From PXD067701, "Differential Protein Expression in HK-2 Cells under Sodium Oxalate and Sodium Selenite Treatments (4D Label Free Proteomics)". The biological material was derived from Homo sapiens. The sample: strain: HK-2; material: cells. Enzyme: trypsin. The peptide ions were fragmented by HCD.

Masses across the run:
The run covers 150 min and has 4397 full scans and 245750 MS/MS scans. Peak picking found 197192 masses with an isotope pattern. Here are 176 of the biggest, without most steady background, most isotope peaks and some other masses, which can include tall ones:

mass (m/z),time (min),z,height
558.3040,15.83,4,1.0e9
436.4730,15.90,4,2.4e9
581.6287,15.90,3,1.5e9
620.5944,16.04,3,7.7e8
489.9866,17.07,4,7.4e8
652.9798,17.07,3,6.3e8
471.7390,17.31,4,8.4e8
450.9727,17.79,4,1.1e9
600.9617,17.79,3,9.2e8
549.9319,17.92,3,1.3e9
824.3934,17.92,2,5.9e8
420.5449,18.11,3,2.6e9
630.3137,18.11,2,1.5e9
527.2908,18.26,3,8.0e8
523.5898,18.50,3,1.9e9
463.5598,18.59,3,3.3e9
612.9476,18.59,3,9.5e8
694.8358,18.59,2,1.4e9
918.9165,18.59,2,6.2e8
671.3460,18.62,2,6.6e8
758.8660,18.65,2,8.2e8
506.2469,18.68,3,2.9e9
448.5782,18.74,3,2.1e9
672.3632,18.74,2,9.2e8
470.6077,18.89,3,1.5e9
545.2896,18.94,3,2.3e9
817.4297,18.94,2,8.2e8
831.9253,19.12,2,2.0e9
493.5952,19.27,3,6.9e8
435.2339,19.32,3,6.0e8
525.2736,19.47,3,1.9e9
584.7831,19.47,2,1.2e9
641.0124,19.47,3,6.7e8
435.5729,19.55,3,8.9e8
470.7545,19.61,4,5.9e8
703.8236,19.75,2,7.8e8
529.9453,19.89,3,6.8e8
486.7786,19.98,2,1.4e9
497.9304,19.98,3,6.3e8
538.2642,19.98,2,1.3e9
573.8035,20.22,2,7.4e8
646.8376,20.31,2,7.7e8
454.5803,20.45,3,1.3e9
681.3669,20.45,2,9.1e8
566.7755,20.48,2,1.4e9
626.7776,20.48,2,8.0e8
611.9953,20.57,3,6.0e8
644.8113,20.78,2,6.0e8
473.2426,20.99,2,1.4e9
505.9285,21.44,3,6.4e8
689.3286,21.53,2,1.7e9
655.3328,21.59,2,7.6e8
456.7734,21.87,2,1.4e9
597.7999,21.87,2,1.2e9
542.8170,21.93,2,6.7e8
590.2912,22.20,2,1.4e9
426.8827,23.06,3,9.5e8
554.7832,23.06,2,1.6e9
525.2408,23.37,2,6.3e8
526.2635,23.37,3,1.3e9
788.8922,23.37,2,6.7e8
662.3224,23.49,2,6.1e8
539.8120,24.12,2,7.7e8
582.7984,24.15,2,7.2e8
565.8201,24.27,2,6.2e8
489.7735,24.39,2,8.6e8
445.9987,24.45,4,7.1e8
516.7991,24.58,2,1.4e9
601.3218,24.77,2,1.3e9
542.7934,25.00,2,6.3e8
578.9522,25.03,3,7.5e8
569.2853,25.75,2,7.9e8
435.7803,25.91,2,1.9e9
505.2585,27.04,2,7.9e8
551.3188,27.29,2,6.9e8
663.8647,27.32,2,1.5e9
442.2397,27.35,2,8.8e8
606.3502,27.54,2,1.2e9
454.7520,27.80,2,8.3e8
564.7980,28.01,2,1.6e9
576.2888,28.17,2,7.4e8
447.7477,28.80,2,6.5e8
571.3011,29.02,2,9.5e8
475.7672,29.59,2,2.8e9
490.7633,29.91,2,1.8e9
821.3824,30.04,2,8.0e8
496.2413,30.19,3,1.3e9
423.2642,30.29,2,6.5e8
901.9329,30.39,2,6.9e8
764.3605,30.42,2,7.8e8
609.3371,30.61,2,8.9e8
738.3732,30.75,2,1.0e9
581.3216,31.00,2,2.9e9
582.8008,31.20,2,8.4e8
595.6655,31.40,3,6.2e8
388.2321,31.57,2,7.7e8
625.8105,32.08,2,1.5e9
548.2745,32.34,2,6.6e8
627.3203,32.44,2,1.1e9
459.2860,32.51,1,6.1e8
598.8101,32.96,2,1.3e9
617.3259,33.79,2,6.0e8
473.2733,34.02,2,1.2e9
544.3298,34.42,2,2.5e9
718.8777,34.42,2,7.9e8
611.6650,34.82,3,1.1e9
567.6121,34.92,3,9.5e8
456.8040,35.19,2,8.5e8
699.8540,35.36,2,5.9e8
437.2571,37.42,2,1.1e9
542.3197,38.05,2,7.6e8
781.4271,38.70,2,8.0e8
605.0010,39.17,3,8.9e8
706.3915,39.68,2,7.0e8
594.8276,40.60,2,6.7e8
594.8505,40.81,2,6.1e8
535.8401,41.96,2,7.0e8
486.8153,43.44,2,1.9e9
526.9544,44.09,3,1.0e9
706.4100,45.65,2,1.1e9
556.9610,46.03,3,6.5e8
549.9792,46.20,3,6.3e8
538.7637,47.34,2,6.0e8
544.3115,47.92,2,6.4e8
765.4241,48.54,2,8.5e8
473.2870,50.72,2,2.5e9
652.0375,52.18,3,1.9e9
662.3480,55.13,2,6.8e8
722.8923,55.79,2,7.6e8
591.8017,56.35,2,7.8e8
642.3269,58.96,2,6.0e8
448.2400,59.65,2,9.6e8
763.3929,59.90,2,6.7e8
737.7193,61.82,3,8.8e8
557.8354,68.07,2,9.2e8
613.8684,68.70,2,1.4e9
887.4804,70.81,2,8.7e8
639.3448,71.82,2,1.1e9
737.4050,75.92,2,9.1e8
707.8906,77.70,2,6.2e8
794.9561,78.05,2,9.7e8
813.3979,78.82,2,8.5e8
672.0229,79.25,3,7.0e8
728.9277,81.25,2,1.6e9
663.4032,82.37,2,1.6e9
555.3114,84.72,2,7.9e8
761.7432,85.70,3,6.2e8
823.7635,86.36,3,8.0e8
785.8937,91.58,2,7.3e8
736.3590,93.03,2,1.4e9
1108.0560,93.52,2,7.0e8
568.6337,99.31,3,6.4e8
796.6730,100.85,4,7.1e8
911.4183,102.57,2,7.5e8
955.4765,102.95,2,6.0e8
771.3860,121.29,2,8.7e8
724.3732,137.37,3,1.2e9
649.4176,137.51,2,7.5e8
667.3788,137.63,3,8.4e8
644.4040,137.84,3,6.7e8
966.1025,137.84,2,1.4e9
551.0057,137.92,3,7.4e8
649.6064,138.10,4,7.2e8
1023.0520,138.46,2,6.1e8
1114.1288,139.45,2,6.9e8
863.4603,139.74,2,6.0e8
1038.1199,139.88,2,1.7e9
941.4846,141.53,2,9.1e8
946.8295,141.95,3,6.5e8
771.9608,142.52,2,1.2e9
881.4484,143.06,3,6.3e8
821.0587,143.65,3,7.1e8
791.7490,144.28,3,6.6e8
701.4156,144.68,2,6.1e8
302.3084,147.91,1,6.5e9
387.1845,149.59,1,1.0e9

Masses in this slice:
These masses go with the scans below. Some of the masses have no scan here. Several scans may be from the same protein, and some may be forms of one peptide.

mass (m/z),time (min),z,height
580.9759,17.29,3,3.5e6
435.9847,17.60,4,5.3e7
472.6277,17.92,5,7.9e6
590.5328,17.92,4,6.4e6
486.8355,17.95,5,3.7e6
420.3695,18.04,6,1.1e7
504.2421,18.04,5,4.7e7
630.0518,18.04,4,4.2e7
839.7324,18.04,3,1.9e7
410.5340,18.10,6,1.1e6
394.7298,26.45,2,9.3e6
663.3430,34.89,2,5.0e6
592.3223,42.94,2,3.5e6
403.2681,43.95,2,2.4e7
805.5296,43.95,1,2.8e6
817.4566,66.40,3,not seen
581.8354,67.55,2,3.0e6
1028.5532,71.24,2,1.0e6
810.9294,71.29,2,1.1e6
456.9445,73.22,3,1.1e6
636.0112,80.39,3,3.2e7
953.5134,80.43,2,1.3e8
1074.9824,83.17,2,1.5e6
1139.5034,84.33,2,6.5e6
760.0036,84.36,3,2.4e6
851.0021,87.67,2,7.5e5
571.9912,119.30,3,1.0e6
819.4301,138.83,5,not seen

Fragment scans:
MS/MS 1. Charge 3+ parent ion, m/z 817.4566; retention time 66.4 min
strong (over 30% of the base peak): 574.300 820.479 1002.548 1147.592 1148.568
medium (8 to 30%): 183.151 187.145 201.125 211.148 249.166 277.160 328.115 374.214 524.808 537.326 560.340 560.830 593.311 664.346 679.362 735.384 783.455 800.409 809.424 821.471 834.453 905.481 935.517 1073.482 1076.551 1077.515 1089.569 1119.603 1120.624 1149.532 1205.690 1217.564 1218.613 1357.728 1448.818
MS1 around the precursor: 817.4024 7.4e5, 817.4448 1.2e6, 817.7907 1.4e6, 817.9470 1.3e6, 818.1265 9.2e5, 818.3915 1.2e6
Putative IDs:
1. PGYVRPLPPAAIESPAVAAPAYSR	0.90
Ions assigned: {"524.808": "b10^2+", "593.311": "y5", "664.346": "y6", "735.384": "y7", "783.455": "b7", "834.453": "y8", "905.481": "y9", "1002.548": "y10", "1089.569": "y11", "1218.613": "y12", "1448.818": "b14"}

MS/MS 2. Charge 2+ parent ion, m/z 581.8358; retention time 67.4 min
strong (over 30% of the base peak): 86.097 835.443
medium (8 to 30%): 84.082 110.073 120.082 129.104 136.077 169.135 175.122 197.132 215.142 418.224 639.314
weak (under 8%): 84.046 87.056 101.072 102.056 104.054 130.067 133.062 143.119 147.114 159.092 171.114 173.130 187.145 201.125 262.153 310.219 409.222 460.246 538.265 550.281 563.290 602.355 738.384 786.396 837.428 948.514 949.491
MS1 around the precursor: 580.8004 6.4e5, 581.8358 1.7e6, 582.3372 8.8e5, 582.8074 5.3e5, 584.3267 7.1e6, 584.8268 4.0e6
Putative IDs:
1. ITIPVTFESR	0.99
Ions assigned: {"84.046": "E-H2O immonium", "86.097": "L/I immonium", "102.056": "E immonium", "120.082": "F immonium", "173.130": "internal-VT-CO", "175.122": "y1", "187.145": "a2", "197.132": "b2-H2O", "201.125": "internal-VT", "215.142": "b2", "262.153": "y2", "310.219": "b3-H2O", "409.222": "y7-H2O^2+", "418.224": "y7^2+", "538.265": "y4", "639.314": "y5", "738.384": "y6", "835.443": "y7", "948.514": "y8"}

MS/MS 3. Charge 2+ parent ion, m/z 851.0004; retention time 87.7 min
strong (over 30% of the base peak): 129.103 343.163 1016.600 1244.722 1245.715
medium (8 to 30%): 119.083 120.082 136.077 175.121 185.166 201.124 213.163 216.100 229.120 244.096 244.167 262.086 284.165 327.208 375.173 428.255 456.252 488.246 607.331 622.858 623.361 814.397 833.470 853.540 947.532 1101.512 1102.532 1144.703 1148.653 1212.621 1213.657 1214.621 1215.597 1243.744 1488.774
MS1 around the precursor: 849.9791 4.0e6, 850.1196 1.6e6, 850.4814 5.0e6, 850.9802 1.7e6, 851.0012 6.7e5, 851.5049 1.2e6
Putative IDs:
1. DINITKPASVFVQLR	0.90
Ions assigned: {"120.082": "F immonium", "175.121": "y1", "201.124": "a2", "229.120": "b2", "327.208": "internal-TKP", "343.163": "b3", "428.255": "a4", "456.252": "b4", "623.361": "y11^2+", "1016.600": "y9", "1144.703": "y10", "1245.715": "y11"}

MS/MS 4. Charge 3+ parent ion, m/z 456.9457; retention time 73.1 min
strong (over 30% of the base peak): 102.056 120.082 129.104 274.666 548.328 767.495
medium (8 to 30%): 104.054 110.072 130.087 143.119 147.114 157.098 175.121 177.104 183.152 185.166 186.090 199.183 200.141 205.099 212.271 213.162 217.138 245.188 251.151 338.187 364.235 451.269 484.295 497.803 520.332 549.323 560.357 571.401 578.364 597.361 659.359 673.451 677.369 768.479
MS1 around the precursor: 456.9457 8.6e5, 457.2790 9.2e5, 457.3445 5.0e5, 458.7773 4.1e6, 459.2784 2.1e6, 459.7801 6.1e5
Putative IDs:
1. LIHITIEPLYR as its M+1 isotope	0.90
Ions assigned: {"102.056": "E immonium", "110.072": "H immonium", "175.121": "y1", "199.183": "a2", "274.666": "y4^2+", "338.187": "y2", "364.235": "b3", "451.269": "y3", "548.328": "y4", "560.357": "b5-H2O", "578.364": "b5", "597.361": "b10^2+", "659.359": "y5-H2O", "673.451": "b6-H2O", "677.369": "y5"}

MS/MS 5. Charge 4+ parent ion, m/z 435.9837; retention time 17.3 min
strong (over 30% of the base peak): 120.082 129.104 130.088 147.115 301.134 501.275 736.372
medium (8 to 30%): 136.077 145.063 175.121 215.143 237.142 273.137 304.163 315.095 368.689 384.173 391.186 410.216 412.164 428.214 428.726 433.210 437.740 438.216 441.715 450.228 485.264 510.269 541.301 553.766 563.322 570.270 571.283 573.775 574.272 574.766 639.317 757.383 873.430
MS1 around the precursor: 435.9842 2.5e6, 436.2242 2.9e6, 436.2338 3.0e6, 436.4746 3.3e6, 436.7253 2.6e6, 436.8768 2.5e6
Putative IDs:
1. TKDGVVEITGK[Carbamyl]HEER	0.60
2. TK[Carbamyl]DGVVEITGKHEER	0.15
3. [Carbamyl]-TKDGVVEITGKHEER	0.05
Ions assigned, taking the likeliest candidate: {"175.121": "y1", "304.163": "y2", "391.186": "y6-NH3^2+", "433.210": "y3", "441.715": "y7-NH3^2+", "450.228": "y7^2+", "501.275": "b5", "570.270": "y4", "571.283": "y9^2+"}

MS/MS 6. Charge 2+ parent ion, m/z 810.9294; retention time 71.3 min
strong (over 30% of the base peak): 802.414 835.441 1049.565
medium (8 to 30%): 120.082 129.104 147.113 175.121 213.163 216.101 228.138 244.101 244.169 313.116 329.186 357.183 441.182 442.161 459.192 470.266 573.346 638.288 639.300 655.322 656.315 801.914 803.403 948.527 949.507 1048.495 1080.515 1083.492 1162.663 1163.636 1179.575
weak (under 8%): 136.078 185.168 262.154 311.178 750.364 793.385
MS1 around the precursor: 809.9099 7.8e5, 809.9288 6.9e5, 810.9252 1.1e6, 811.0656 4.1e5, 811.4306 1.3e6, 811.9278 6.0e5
Relative to scan 2, this peptide measures about 458.19 Da heavier. Recurring here: scan 2's y1, y2, y7 and y8.
Putative IDs:
1. QSNEITIPVTFESR	0.99
Ions assigned: {"120.082": "F immonium", "175.121": "y1", "216.101": "b2", "262.154": "y2", "313.116": "b3-NH3", "357.183": "internal-NEI", "441.182": "b4-H2O", "442.161": "b4-NH3", "459.192": "b4", "801.914": "precursor-H2O^2+", "802.414": "precursor-NH3^2+", "835.441": "y7", "948.527": "y8", "1049.565": "y9", "1162.663": "y10"}

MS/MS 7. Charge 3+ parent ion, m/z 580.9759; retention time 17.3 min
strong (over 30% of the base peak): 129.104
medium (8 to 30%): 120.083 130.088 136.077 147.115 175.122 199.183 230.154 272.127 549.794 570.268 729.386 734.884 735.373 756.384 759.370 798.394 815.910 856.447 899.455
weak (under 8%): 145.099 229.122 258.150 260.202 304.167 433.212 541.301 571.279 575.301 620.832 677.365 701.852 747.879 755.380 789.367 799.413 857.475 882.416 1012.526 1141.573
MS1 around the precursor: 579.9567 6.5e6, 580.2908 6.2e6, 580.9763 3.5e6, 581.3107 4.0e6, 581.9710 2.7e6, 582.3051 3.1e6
Putative IDs:
1. TKDGVVEITGK[Carbamyl]HEER	0.85
Ions assigned: {"175.122": "y1", "230.154": "b2", "272.127": "internal-DGV", "304.167": "y2", "433.212": "y3", "570.268": "y4", "571.279": "y9^2+", "575.301": "precursor-NH3^3+", "620.832": "y10^2+", "729.386": "b7", "747.879": "y13-NH3^2+", "756.384": "y13^2+", "798.394": "y6", "882.416": "y7-NH3", "899.455": "y7", "1012.526": "y8", "1141.573": "y9"}

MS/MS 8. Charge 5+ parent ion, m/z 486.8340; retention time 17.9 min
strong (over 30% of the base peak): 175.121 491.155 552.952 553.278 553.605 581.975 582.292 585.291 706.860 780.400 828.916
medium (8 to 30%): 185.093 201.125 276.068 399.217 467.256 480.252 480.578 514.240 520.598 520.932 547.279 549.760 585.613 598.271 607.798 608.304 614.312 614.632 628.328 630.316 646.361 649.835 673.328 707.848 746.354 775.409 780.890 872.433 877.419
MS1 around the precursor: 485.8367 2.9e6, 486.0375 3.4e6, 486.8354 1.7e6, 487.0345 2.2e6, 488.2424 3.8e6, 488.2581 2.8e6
Putative IDs:
1. AGSC[Carbamidomethyl]DVPSPFNHRPGSHLDSHR	0.90
Ions assigned: {"175.121": "y1", "399.217": "y3", "491.155": "b5", "514.240": "y4", "520.598": "y13^3+", "520.932": "y13^3+ isotope", "552.952": "y14^3+", "614.312": "y16^3+", "649.835": "y11^2+", "706.860": "y12^2+", "780.400": "y13^2+", "828.916": "y14^2+", "872.433": "y15^2+"}

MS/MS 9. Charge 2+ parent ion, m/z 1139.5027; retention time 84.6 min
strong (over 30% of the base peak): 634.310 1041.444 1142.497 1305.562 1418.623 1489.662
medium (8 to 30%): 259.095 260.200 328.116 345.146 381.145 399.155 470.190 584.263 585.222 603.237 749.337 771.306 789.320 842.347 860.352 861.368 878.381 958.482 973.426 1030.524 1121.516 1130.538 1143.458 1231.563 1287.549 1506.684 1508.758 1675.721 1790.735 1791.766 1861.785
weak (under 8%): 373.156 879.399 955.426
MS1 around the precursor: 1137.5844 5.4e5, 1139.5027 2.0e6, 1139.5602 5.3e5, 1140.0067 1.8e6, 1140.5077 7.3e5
Putative IDs:
1. EESAADWALYTYEDGSDDLK	0.99
Ions assigned: {"259.095": "b2", "260.200": "y2", "328.116": "b3-H2O", "345.146": "internal-SAAD", "373.156": "internal-ADW", "399.155": "b4-H2O", "470.190": "b5-H2O", "585.222": "b6-H2O", "603.237": "b6", "634.310": "y6", "749.337": "y7", "771.306": "b7-H2O", "789.320": "b7", "842.347": "b8-H2O", "860.352": "b8", "861.368": "y8-NH3", "878.381": "y8", "955.426": "b9-H2O", "973.426": "b9", "1041.444": "y9", "1142.497": "y10", "1287.549": "y11-H2O", "1305.562": "y11", "1418.623": "y12", "1489.662": "y13", "1861.785": "y16"}

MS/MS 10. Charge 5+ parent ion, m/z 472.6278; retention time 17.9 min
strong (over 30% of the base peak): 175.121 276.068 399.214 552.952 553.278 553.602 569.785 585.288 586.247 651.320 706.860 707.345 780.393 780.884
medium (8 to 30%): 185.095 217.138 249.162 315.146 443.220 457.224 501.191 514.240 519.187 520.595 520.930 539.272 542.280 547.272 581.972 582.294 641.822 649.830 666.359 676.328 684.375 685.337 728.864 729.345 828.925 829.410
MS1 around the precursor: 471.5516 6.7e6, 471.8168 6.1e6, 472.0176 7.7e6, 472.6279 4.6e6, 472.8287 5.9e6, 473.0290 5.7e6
Against scan 8, the neutral mass is about 71.03 Da lighter. The two peak together, so the shorter may have broken off the longer in the ion source. Recurring here: scan 8's y3, y4, y11^2+, y12^2+, y13^2+, y13^3+, y14^2+ and y14^3+.
Putative IDs:
1. GSC[Carbamidomethyl]DVPSPFNHRPGSHLDSHR	0.90
Ions assigned: {"175.121": "y1", "399.214": "y3", "501.191": "b5-H2O", "514.240": "y4", "519.187": "b5", "520.595": "y13^3+", "520.930": "y13^3+ isotope", "552.952": "y14^3+", "649.830": "y11^2+", "706.860": "y12^2+", "780.393": "y13^2+", "828.925": "y14^2+"}

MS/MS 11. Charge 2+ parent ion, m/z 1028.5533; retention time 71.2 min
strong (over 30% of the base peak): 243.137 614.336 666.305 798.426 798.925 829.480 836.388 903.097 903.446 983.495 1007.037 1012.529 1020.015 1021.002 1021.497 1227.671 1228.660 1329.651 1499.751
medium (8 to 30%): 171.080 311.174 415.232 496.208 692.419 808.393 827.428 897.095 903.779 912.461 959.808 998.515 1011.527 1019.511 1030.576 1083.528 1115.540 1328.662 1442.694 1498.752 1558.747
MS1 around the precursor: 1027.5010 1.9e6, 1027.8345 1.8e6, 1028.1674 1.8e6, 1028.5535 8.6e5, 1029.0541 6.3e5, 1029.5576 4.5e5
Putative IDs: unidentified

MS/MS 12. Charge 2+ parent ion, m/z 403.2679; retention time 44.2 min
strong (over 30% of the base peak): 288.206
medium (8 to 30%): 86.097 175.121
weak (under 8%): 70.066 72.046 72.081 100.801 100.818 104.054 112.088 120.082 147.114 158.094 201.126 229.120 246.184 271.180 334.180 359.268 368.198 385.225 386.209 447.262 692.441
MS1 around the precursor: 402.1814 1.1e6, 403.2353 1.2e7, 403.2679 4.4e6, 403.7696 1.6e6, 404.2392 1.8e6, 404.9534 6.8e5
Putative IDs:
1. IGYLLVK	0.85
Ions assigned: {"72.081": "V immonium", "86.097": "L/I immonium", "147.114": "y1", "246.184": "y2", "334.180": "b3", "359.268": "y3", "447.262": "b4", "692.441": "y6"}

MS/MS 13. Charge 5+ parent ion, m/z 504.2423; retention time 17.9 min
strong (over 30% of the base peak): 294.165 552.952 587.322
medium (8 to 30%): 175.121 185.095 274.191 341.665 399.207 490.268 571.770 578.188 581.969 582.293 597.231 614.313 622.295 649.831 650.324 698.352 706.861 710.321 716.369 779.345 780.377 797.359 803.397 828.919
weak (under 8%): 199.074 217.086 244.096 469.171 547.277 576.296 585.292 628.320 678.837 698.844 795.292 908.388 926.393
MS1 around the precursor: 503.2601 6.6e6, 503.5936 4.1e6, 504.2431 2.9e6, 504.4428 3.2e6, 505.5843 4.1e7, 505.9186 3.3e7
Relative to scan 8, this peptide measures about 87.04 Da heavier. Shared peaks include that scan's y1, y3, y11^2+, y12^2+, y14^2+, y14^3+ and y16^3+. Moved by the same mass: that scan's b5 to 578.188 (b6 here).
Putative IDs:
1. SAGSC[Carbamidomethyl]DVPSPFNHRPGSHLDSHR	0.90
Ions assigned: {"175.121": "y1", "399.207": "y3", "552.952": "y14^3+", "578.188": "b6", "581.969": "y15^3+", "614.313": "y16^3+", "649.831": "y11^2+", "698.352": "y12-NH3^2+", "706.861": "y12^2+", "780.377": "y13^2+", "828.919": "y14^2+"}

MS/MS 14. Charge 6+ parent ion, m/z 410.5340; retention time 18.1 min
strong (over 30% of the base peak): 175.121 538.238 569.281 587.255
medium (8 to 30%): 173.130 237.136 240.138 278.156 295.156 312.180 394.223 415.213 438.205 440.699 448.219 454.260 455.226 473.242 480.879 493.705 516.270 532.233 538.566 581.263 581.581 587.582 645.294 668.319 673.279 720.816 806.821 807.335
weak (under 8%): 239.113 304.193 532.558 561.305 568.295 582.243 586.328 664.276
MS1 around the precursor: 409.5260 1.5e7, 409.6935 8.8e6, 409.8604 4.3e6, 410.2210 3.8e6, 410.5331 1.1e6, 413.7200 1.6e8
Putative IDs:
1. LKEQSIFGDHRDEEEETHMK	0.90
Ions assigned: {"278.156": "y2", "415.213": "y3", "480.879": "y11^3+", "516.270": "y4", "538.238": "internal-HRDE", "569.281": "b10-H2O^2+", "586.328": "b5", "587.255": "y14^3+", "645.294": "y5", "720.816": "y11^2+", "806.821": "y13^2+"}

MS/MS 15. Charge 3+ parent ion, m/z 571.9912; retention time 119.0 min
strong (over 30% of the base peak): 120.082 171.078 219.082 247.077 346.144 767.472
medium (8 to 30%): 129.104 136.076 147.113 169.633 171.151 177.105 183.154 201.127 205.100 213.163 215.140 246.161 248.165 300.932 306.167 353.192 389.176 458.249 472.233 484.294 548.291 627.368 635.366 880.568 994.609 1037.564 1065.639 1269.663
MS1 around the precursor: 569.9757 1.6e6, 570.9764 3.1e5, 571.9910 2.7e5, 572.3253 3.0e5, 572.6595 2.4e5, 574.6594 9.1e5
Putative IDs:
1. DMVVGFANLGILHVTK	0.99
Ions assigned: {"120.082": "F immonium", "129.104": "y1-H2O", "147.113": "y1", "205.100": "internal-GF", "219.082": "a2", "247.077": "b2", "248.165": "y2", "346.144": "b3", "484.294": "y4", "635.366": "y12^2+", "767.472": "y7", "880.568": "y8", "994.609": "y9", "1065.639": "y10"}

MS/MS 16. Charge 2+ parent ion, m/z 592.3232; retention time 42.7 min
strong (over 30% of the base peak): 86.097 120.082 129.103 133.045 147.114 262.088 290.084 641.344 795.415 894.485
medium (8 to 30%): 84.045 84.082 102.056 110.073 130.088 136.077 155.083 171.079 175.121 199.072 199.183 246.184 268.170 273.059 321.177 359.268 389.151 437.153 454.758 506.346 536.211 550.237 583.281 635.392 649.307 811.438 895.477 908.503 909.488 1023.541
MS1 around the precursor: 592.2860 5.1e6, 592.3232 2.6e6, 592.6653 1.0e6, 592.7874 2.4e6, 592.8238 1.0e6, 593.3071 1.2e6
Putative IDs:
1. AGFPGLPGSPGAR	0.90
Ions assigned: {"86.097": "L/I immonium", "120.082": "F immonium", "175.121": "y1", "268.170": "internal-PGL", "321.177": "y7^2+", "454.758": "y10^2+", "641.344": "y7", "811.438": "y9", "908.503": "y10"}

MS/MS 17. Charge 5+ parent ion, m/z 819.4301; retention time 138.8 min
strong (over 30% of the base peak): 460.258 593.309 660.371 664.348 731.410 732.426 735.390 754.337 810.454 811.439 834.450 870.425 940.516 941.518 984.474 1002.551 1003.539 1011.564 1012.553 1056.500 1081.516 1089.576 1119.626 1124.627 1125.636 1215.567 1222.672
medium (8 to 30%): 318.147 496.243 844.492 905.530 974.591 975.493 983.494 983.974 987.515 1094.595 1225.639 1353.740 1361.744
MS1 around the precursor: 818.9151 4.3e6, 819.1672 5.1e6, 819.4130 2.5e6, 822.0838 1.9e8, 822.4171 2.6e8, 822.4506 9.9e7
Relative to scan 1, the neutral mass is about 1642.77 Da heavier. The peaks in common include that scan's y5, y6, y7, y8, y10 and y11.
Putative IDs:
1. LPEEWSQWLGGSSWPGYVRPLPPAAIESPAVAAPAYSR	0.60
Ions assigned: {"318.147": "internal-PGY", "496.243": "y4", "593.309": "y5", "664.348": "y6", "735.390": "y7", "834.450": "y8", "975.493": "y29^3+", "1002.551": "y10", "1056.500": "b8", "1089.576": "y11", "1225.639": "y24^2+", "1353.740": "y26-NH3^2+"}
Probably co-isolated: ETSSALTHAGAHLDLSAFSSWEELASLGLDR (4+, m/z 818.66): y4 460.258, y6 660.371, y7 731.410, y8 844.492

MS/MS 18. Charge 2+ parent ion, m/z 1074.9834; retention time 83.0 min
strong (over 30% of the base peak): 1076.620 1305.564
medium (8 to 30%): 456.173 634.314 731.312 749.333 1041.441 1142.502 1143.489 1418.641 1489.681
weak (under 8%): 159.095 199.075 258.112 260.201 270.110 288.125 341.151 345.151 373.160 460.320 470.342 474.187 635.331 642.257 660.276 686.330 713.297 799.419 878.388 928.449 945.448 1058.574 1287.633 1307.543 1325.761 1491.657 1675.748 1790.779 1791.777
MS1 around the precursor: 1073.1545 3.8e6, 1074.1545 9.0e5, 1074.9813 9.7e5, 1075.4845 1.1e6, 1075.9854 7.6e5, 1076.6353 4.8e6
Against scan 9, this peptide measures about 129.04 Da lighter. Recurring here: that scan's y6, y7, y8, y9, y10, y11, y12 and y13. Shifted by that mass: that scan's b6 to 474.187 (b5 here), b7 to 660.276 (b6 here), b8 to 731.312 (b7 here).
Putative IDs:
1. ESAADWALYTYEDGSDDLK	0.99
Ions assigned: {"159.095": "W immonium", "199.075": "b2-H2O", "258.112": "internal-AAD", "260.201": "y2", "270.110": "b3-H2O", "288.125": "b3", "341.151": "b4-H2O", "456.173": "b5-H2O", "474.187": "b5", "634.314": "y6", "642.257": "b6-H2O", "660.276": "b6", "713.297": "b7-H2O", "731.312": "b7", "749.333": "y7", "878.388": "y8", "1041.441": "y9", "1142.502": "y10", "1305.564": "y11", "1418.641": "y12", "1489.681": "y13", "1675.748": "y14", "1790.779": "y15", "1791.777": "y15 isotope"}

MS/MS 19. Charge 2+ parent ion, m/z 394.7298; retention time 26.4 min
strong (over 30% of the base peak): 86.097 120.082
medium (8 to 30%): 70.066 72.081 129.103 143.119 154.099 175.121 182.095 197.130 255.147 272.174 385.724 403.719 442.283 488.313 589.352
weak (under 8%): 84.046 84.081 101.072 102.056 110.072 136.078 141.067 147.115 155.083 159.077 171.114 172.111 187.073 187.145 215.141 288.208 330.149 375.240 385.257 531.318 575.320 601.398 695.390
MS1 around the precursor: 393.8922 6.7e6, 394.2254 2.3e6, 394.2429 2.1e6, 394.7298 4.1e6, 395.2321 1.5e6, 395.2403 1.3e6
Putative IDs:
1. QAFGLPR	0.99
Ions assigned: {"70.066": "P immonium", "84.046": "Q-NH3 immonium", "86.097": "L/I immonium", "101.072": "a1", "120.082": "F immonium", "143.119": "internal-GL-CO", "171.114": "internal-GL", "172.111": "a2", "175.121": "y1", "182.095": "b2-H2O", "255.147": "y2-NH3", "272.174": "y2", "330.149": "b3-NH3", "385.257": "y3", "385.724": "precursor-H2O^2+", "442.283": "y4", "589.352": "y5"}

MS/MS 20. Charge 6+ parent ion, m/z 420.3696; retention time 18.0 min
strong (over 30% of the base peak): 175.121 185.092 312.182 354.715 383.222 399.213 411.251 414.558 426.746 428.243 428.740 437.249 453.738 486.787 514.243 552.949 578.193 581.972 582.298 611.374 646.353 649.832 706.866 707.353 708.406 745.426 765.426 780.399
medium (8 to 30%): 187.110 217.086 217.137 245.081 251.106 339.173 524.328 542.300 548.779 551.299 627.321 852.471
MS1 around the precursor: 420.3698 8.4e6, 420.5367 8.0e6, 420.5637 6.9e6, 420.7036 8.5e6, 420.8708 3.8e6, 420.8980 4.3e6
Same neutral mass as scan 13, at another charge and at about the same time. Recurring here: scan 13's b6, y1, y3, y11^2+, y12^2+ and y14^3+.
Putative IDs:
1. SAGSC[Carbamidomethyl]DVPSPFNHRPGSHLDSHR	0.90
Ions assigned: {"175.121": "y1", "312.182": "y2", "399.213": "y3", "514.243": "y4", "552.949": "y14^3+", "578.193": "b6", "627.321": "y5", "649.832": "y11^2+", "706.866": "y12^2+", "780.399": "y13^2+"}

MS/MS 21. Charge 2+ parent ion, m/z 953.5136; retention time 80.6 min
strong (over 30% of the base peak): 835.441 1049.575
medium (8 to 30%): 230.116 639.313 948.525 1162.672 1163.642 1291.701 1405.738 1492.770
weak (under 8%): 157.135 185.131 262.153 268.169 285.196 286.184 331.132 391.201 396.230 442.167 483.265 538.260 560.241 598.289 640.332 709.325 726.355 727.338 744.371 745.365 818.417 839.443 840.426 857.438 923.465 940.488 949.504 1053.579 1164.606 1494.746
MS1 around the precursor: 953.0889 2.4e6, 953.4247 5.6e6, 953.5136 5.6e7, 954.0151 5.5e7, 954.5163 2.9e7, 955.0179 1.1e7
Compared with scan 6, this peptide measures about 285.17 Da heavier. Shared peaks include scan 6's y2, y7, y8, y9 and y10. Moved by the same mass: that scan's b4 to 744.371 (b7 here).
Putative IDs:
1. LATQSNEITIPVTFESR	0.99
Ions assigned: {"157.135": "a2", "185.131": "b2", "230.116": "internal-TQ", "262.153": "y2", "268.169": "b3-H2O", "391.201": "y3", "396.230": "b4-H2O", "483.265": "b5-H2O", "538.260": "y4", "598.289": "b6-NH3", "639.313": "y5", "726.355": "b7-H2O", "727.338": "b7-NH3", "744.371": "b7", "818.417": "y7-NH3", "835.441": "y7", "839.443": "b8-H2O", "840.426": "b8-NH3", "857.438": "b8", "940.488": "b9-H2O", "948.525": "y8", "1049.575": "y9", "1053.579": "b10-H2O", "1162.672": "y10", "1291.701": "y11", "1405.738": "y12", "1492.770": "y13"}

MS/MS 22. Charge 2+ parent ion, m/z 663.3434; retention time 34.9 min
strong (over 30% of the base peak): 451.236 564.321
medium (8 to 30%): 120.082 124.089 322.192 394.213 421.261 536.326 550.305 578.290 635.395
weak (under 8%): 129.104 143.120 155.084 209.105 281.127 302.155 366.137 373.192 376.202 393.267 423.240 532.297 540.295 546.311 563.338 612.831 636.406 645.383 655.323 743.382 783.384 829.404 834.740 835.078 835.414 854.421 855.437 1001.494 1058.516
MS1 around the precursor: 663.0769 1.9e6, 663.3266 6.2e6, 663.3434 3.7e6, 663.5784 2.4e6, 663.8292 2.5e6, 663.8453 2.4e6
Putative IDs:
1. GIPGFAGADGGPGPR	0.99
Ions assigned: {"120.082": "F immonium", "143.120": "a2", "540.295": "y6", "578.290": "y13^2+", "655.323": "y7", "783.384": "y9", "854.421": "y10", "1001.494": "y11", "1058.516": "y12"}

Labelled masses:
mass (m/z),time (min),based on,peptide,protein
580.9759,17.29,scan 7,TKDGVVEITGK[Carbamyl]HEER,HSPB1
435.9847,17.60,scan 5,TKDGVVEITGK[Carbamyl]HEER (uncertain),"HSPB1, if the peptide is right"
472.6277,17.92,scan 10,GSC[Carbamidomethyl]DVPSPFNHRPGSHLDSHR,DBN1
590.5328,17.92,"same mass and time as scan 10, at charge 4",GSC[Carbamidomethyl]DVPSPFNHRPGSHLDSHR,DBN1
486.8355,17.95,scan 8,AGSC[Carbamidomethyl]DVPSPFNHRPGSHLDSHR,DBN1
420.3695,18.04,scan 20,SAGSC[Carbamidomethyl]DVPSPFNHRPGSHLDSHR,DBN1
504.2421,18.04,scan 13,SAGSC[Carbamidomethyl]DVPSPFNHRPGSHLDSHR,DBN1
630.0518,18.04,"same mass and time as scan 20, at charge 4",SAGSC[Carbamidomethyl]DVPSPFNHRPGSHLDSHR,DBN1
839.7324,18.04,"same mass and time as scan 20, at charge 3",SAGSC[Carbamidomethyl]DVPSPFNHRPGSHLDSHR,DBN1
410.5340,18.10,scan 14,LKEQSIFGDHRDEEEETHMK,DBN1
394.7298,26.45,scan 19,QAFGLPR,HSPB1
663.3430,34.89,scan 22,GIPGFAGADGGPGPR,COL4A2
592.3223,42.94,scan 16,AGFPGLPGSPGAR,COL4A2
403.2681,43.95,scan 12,IGYLLVK,COL4A2
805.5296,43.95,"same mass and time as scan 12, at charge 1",IGYLLVK,COL4A2
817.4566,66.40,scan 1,PGYVRPLPPAAIESPAVAAPAYSR,HSPB1
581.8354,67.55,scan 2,ITIPVTFESR,HSPB1
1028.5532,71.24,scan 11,unassigned,-
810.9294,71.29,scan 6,QSNEITIPVTFESR,HSPB1
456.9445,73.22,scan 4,LIHITIEPLYR as its M+1 isotope,THOC2
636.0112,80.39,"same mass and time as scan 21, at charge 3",LATQSNEITIPVTFESR,HSPB1
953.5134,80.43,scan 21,LATQSNEITIPVTFESR,HSPB1
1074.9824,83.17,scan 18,ESAADWALYTYEDGSDDLK,DBN1
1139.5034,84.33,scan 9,EESAADWALYTYEDGSDDLK,DBN1
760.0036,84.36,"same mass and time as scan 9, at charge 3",EESAADWALYTYEDGSDDLK,DBN1
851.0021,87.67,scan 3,DINITKPASVFVQLR,NFKB1
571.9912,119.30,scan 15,DMVVGFANLGILHVTK,NFKB1
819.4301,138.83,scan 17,LPEEWSQWLGGSSWPGYVRPLPPAAIESPAVAAPAYSR (uncertain),"HSPB1, if the peptide is right"

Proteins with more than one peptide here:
- Scans 1, 2, 6, 7, 19 and 21: 6 peptides of Heat shock protein beta-1 (HSPB1, P04792). These scans cover residues 31-37, 52-75, 113-127 and 172-188 of its 205 residues. Scans 5 and 17 may belong here too.
- Scans 3 and 15: 2 peptides of Nuclear factor NF-kappa-B p105 subunit (NFKB1, P19838). These scans cover residues 131-146 and 320-334 of its 968 residues.
- Scans 8, 9, 10, 13, 14, 18 and 20: 6 peptides of Drebrin (DBN1, Q16643). These scans cover residues 23-42, 251-270 and 304-326 of its 649 residues.
- Scans 12, 16 and 22: 3 peptides of Collagen alpha-2(IV) chain (COL4A2, P08572). These scans cover residues 459-471, 705-719 and 1488-1494 of its 1712 residues.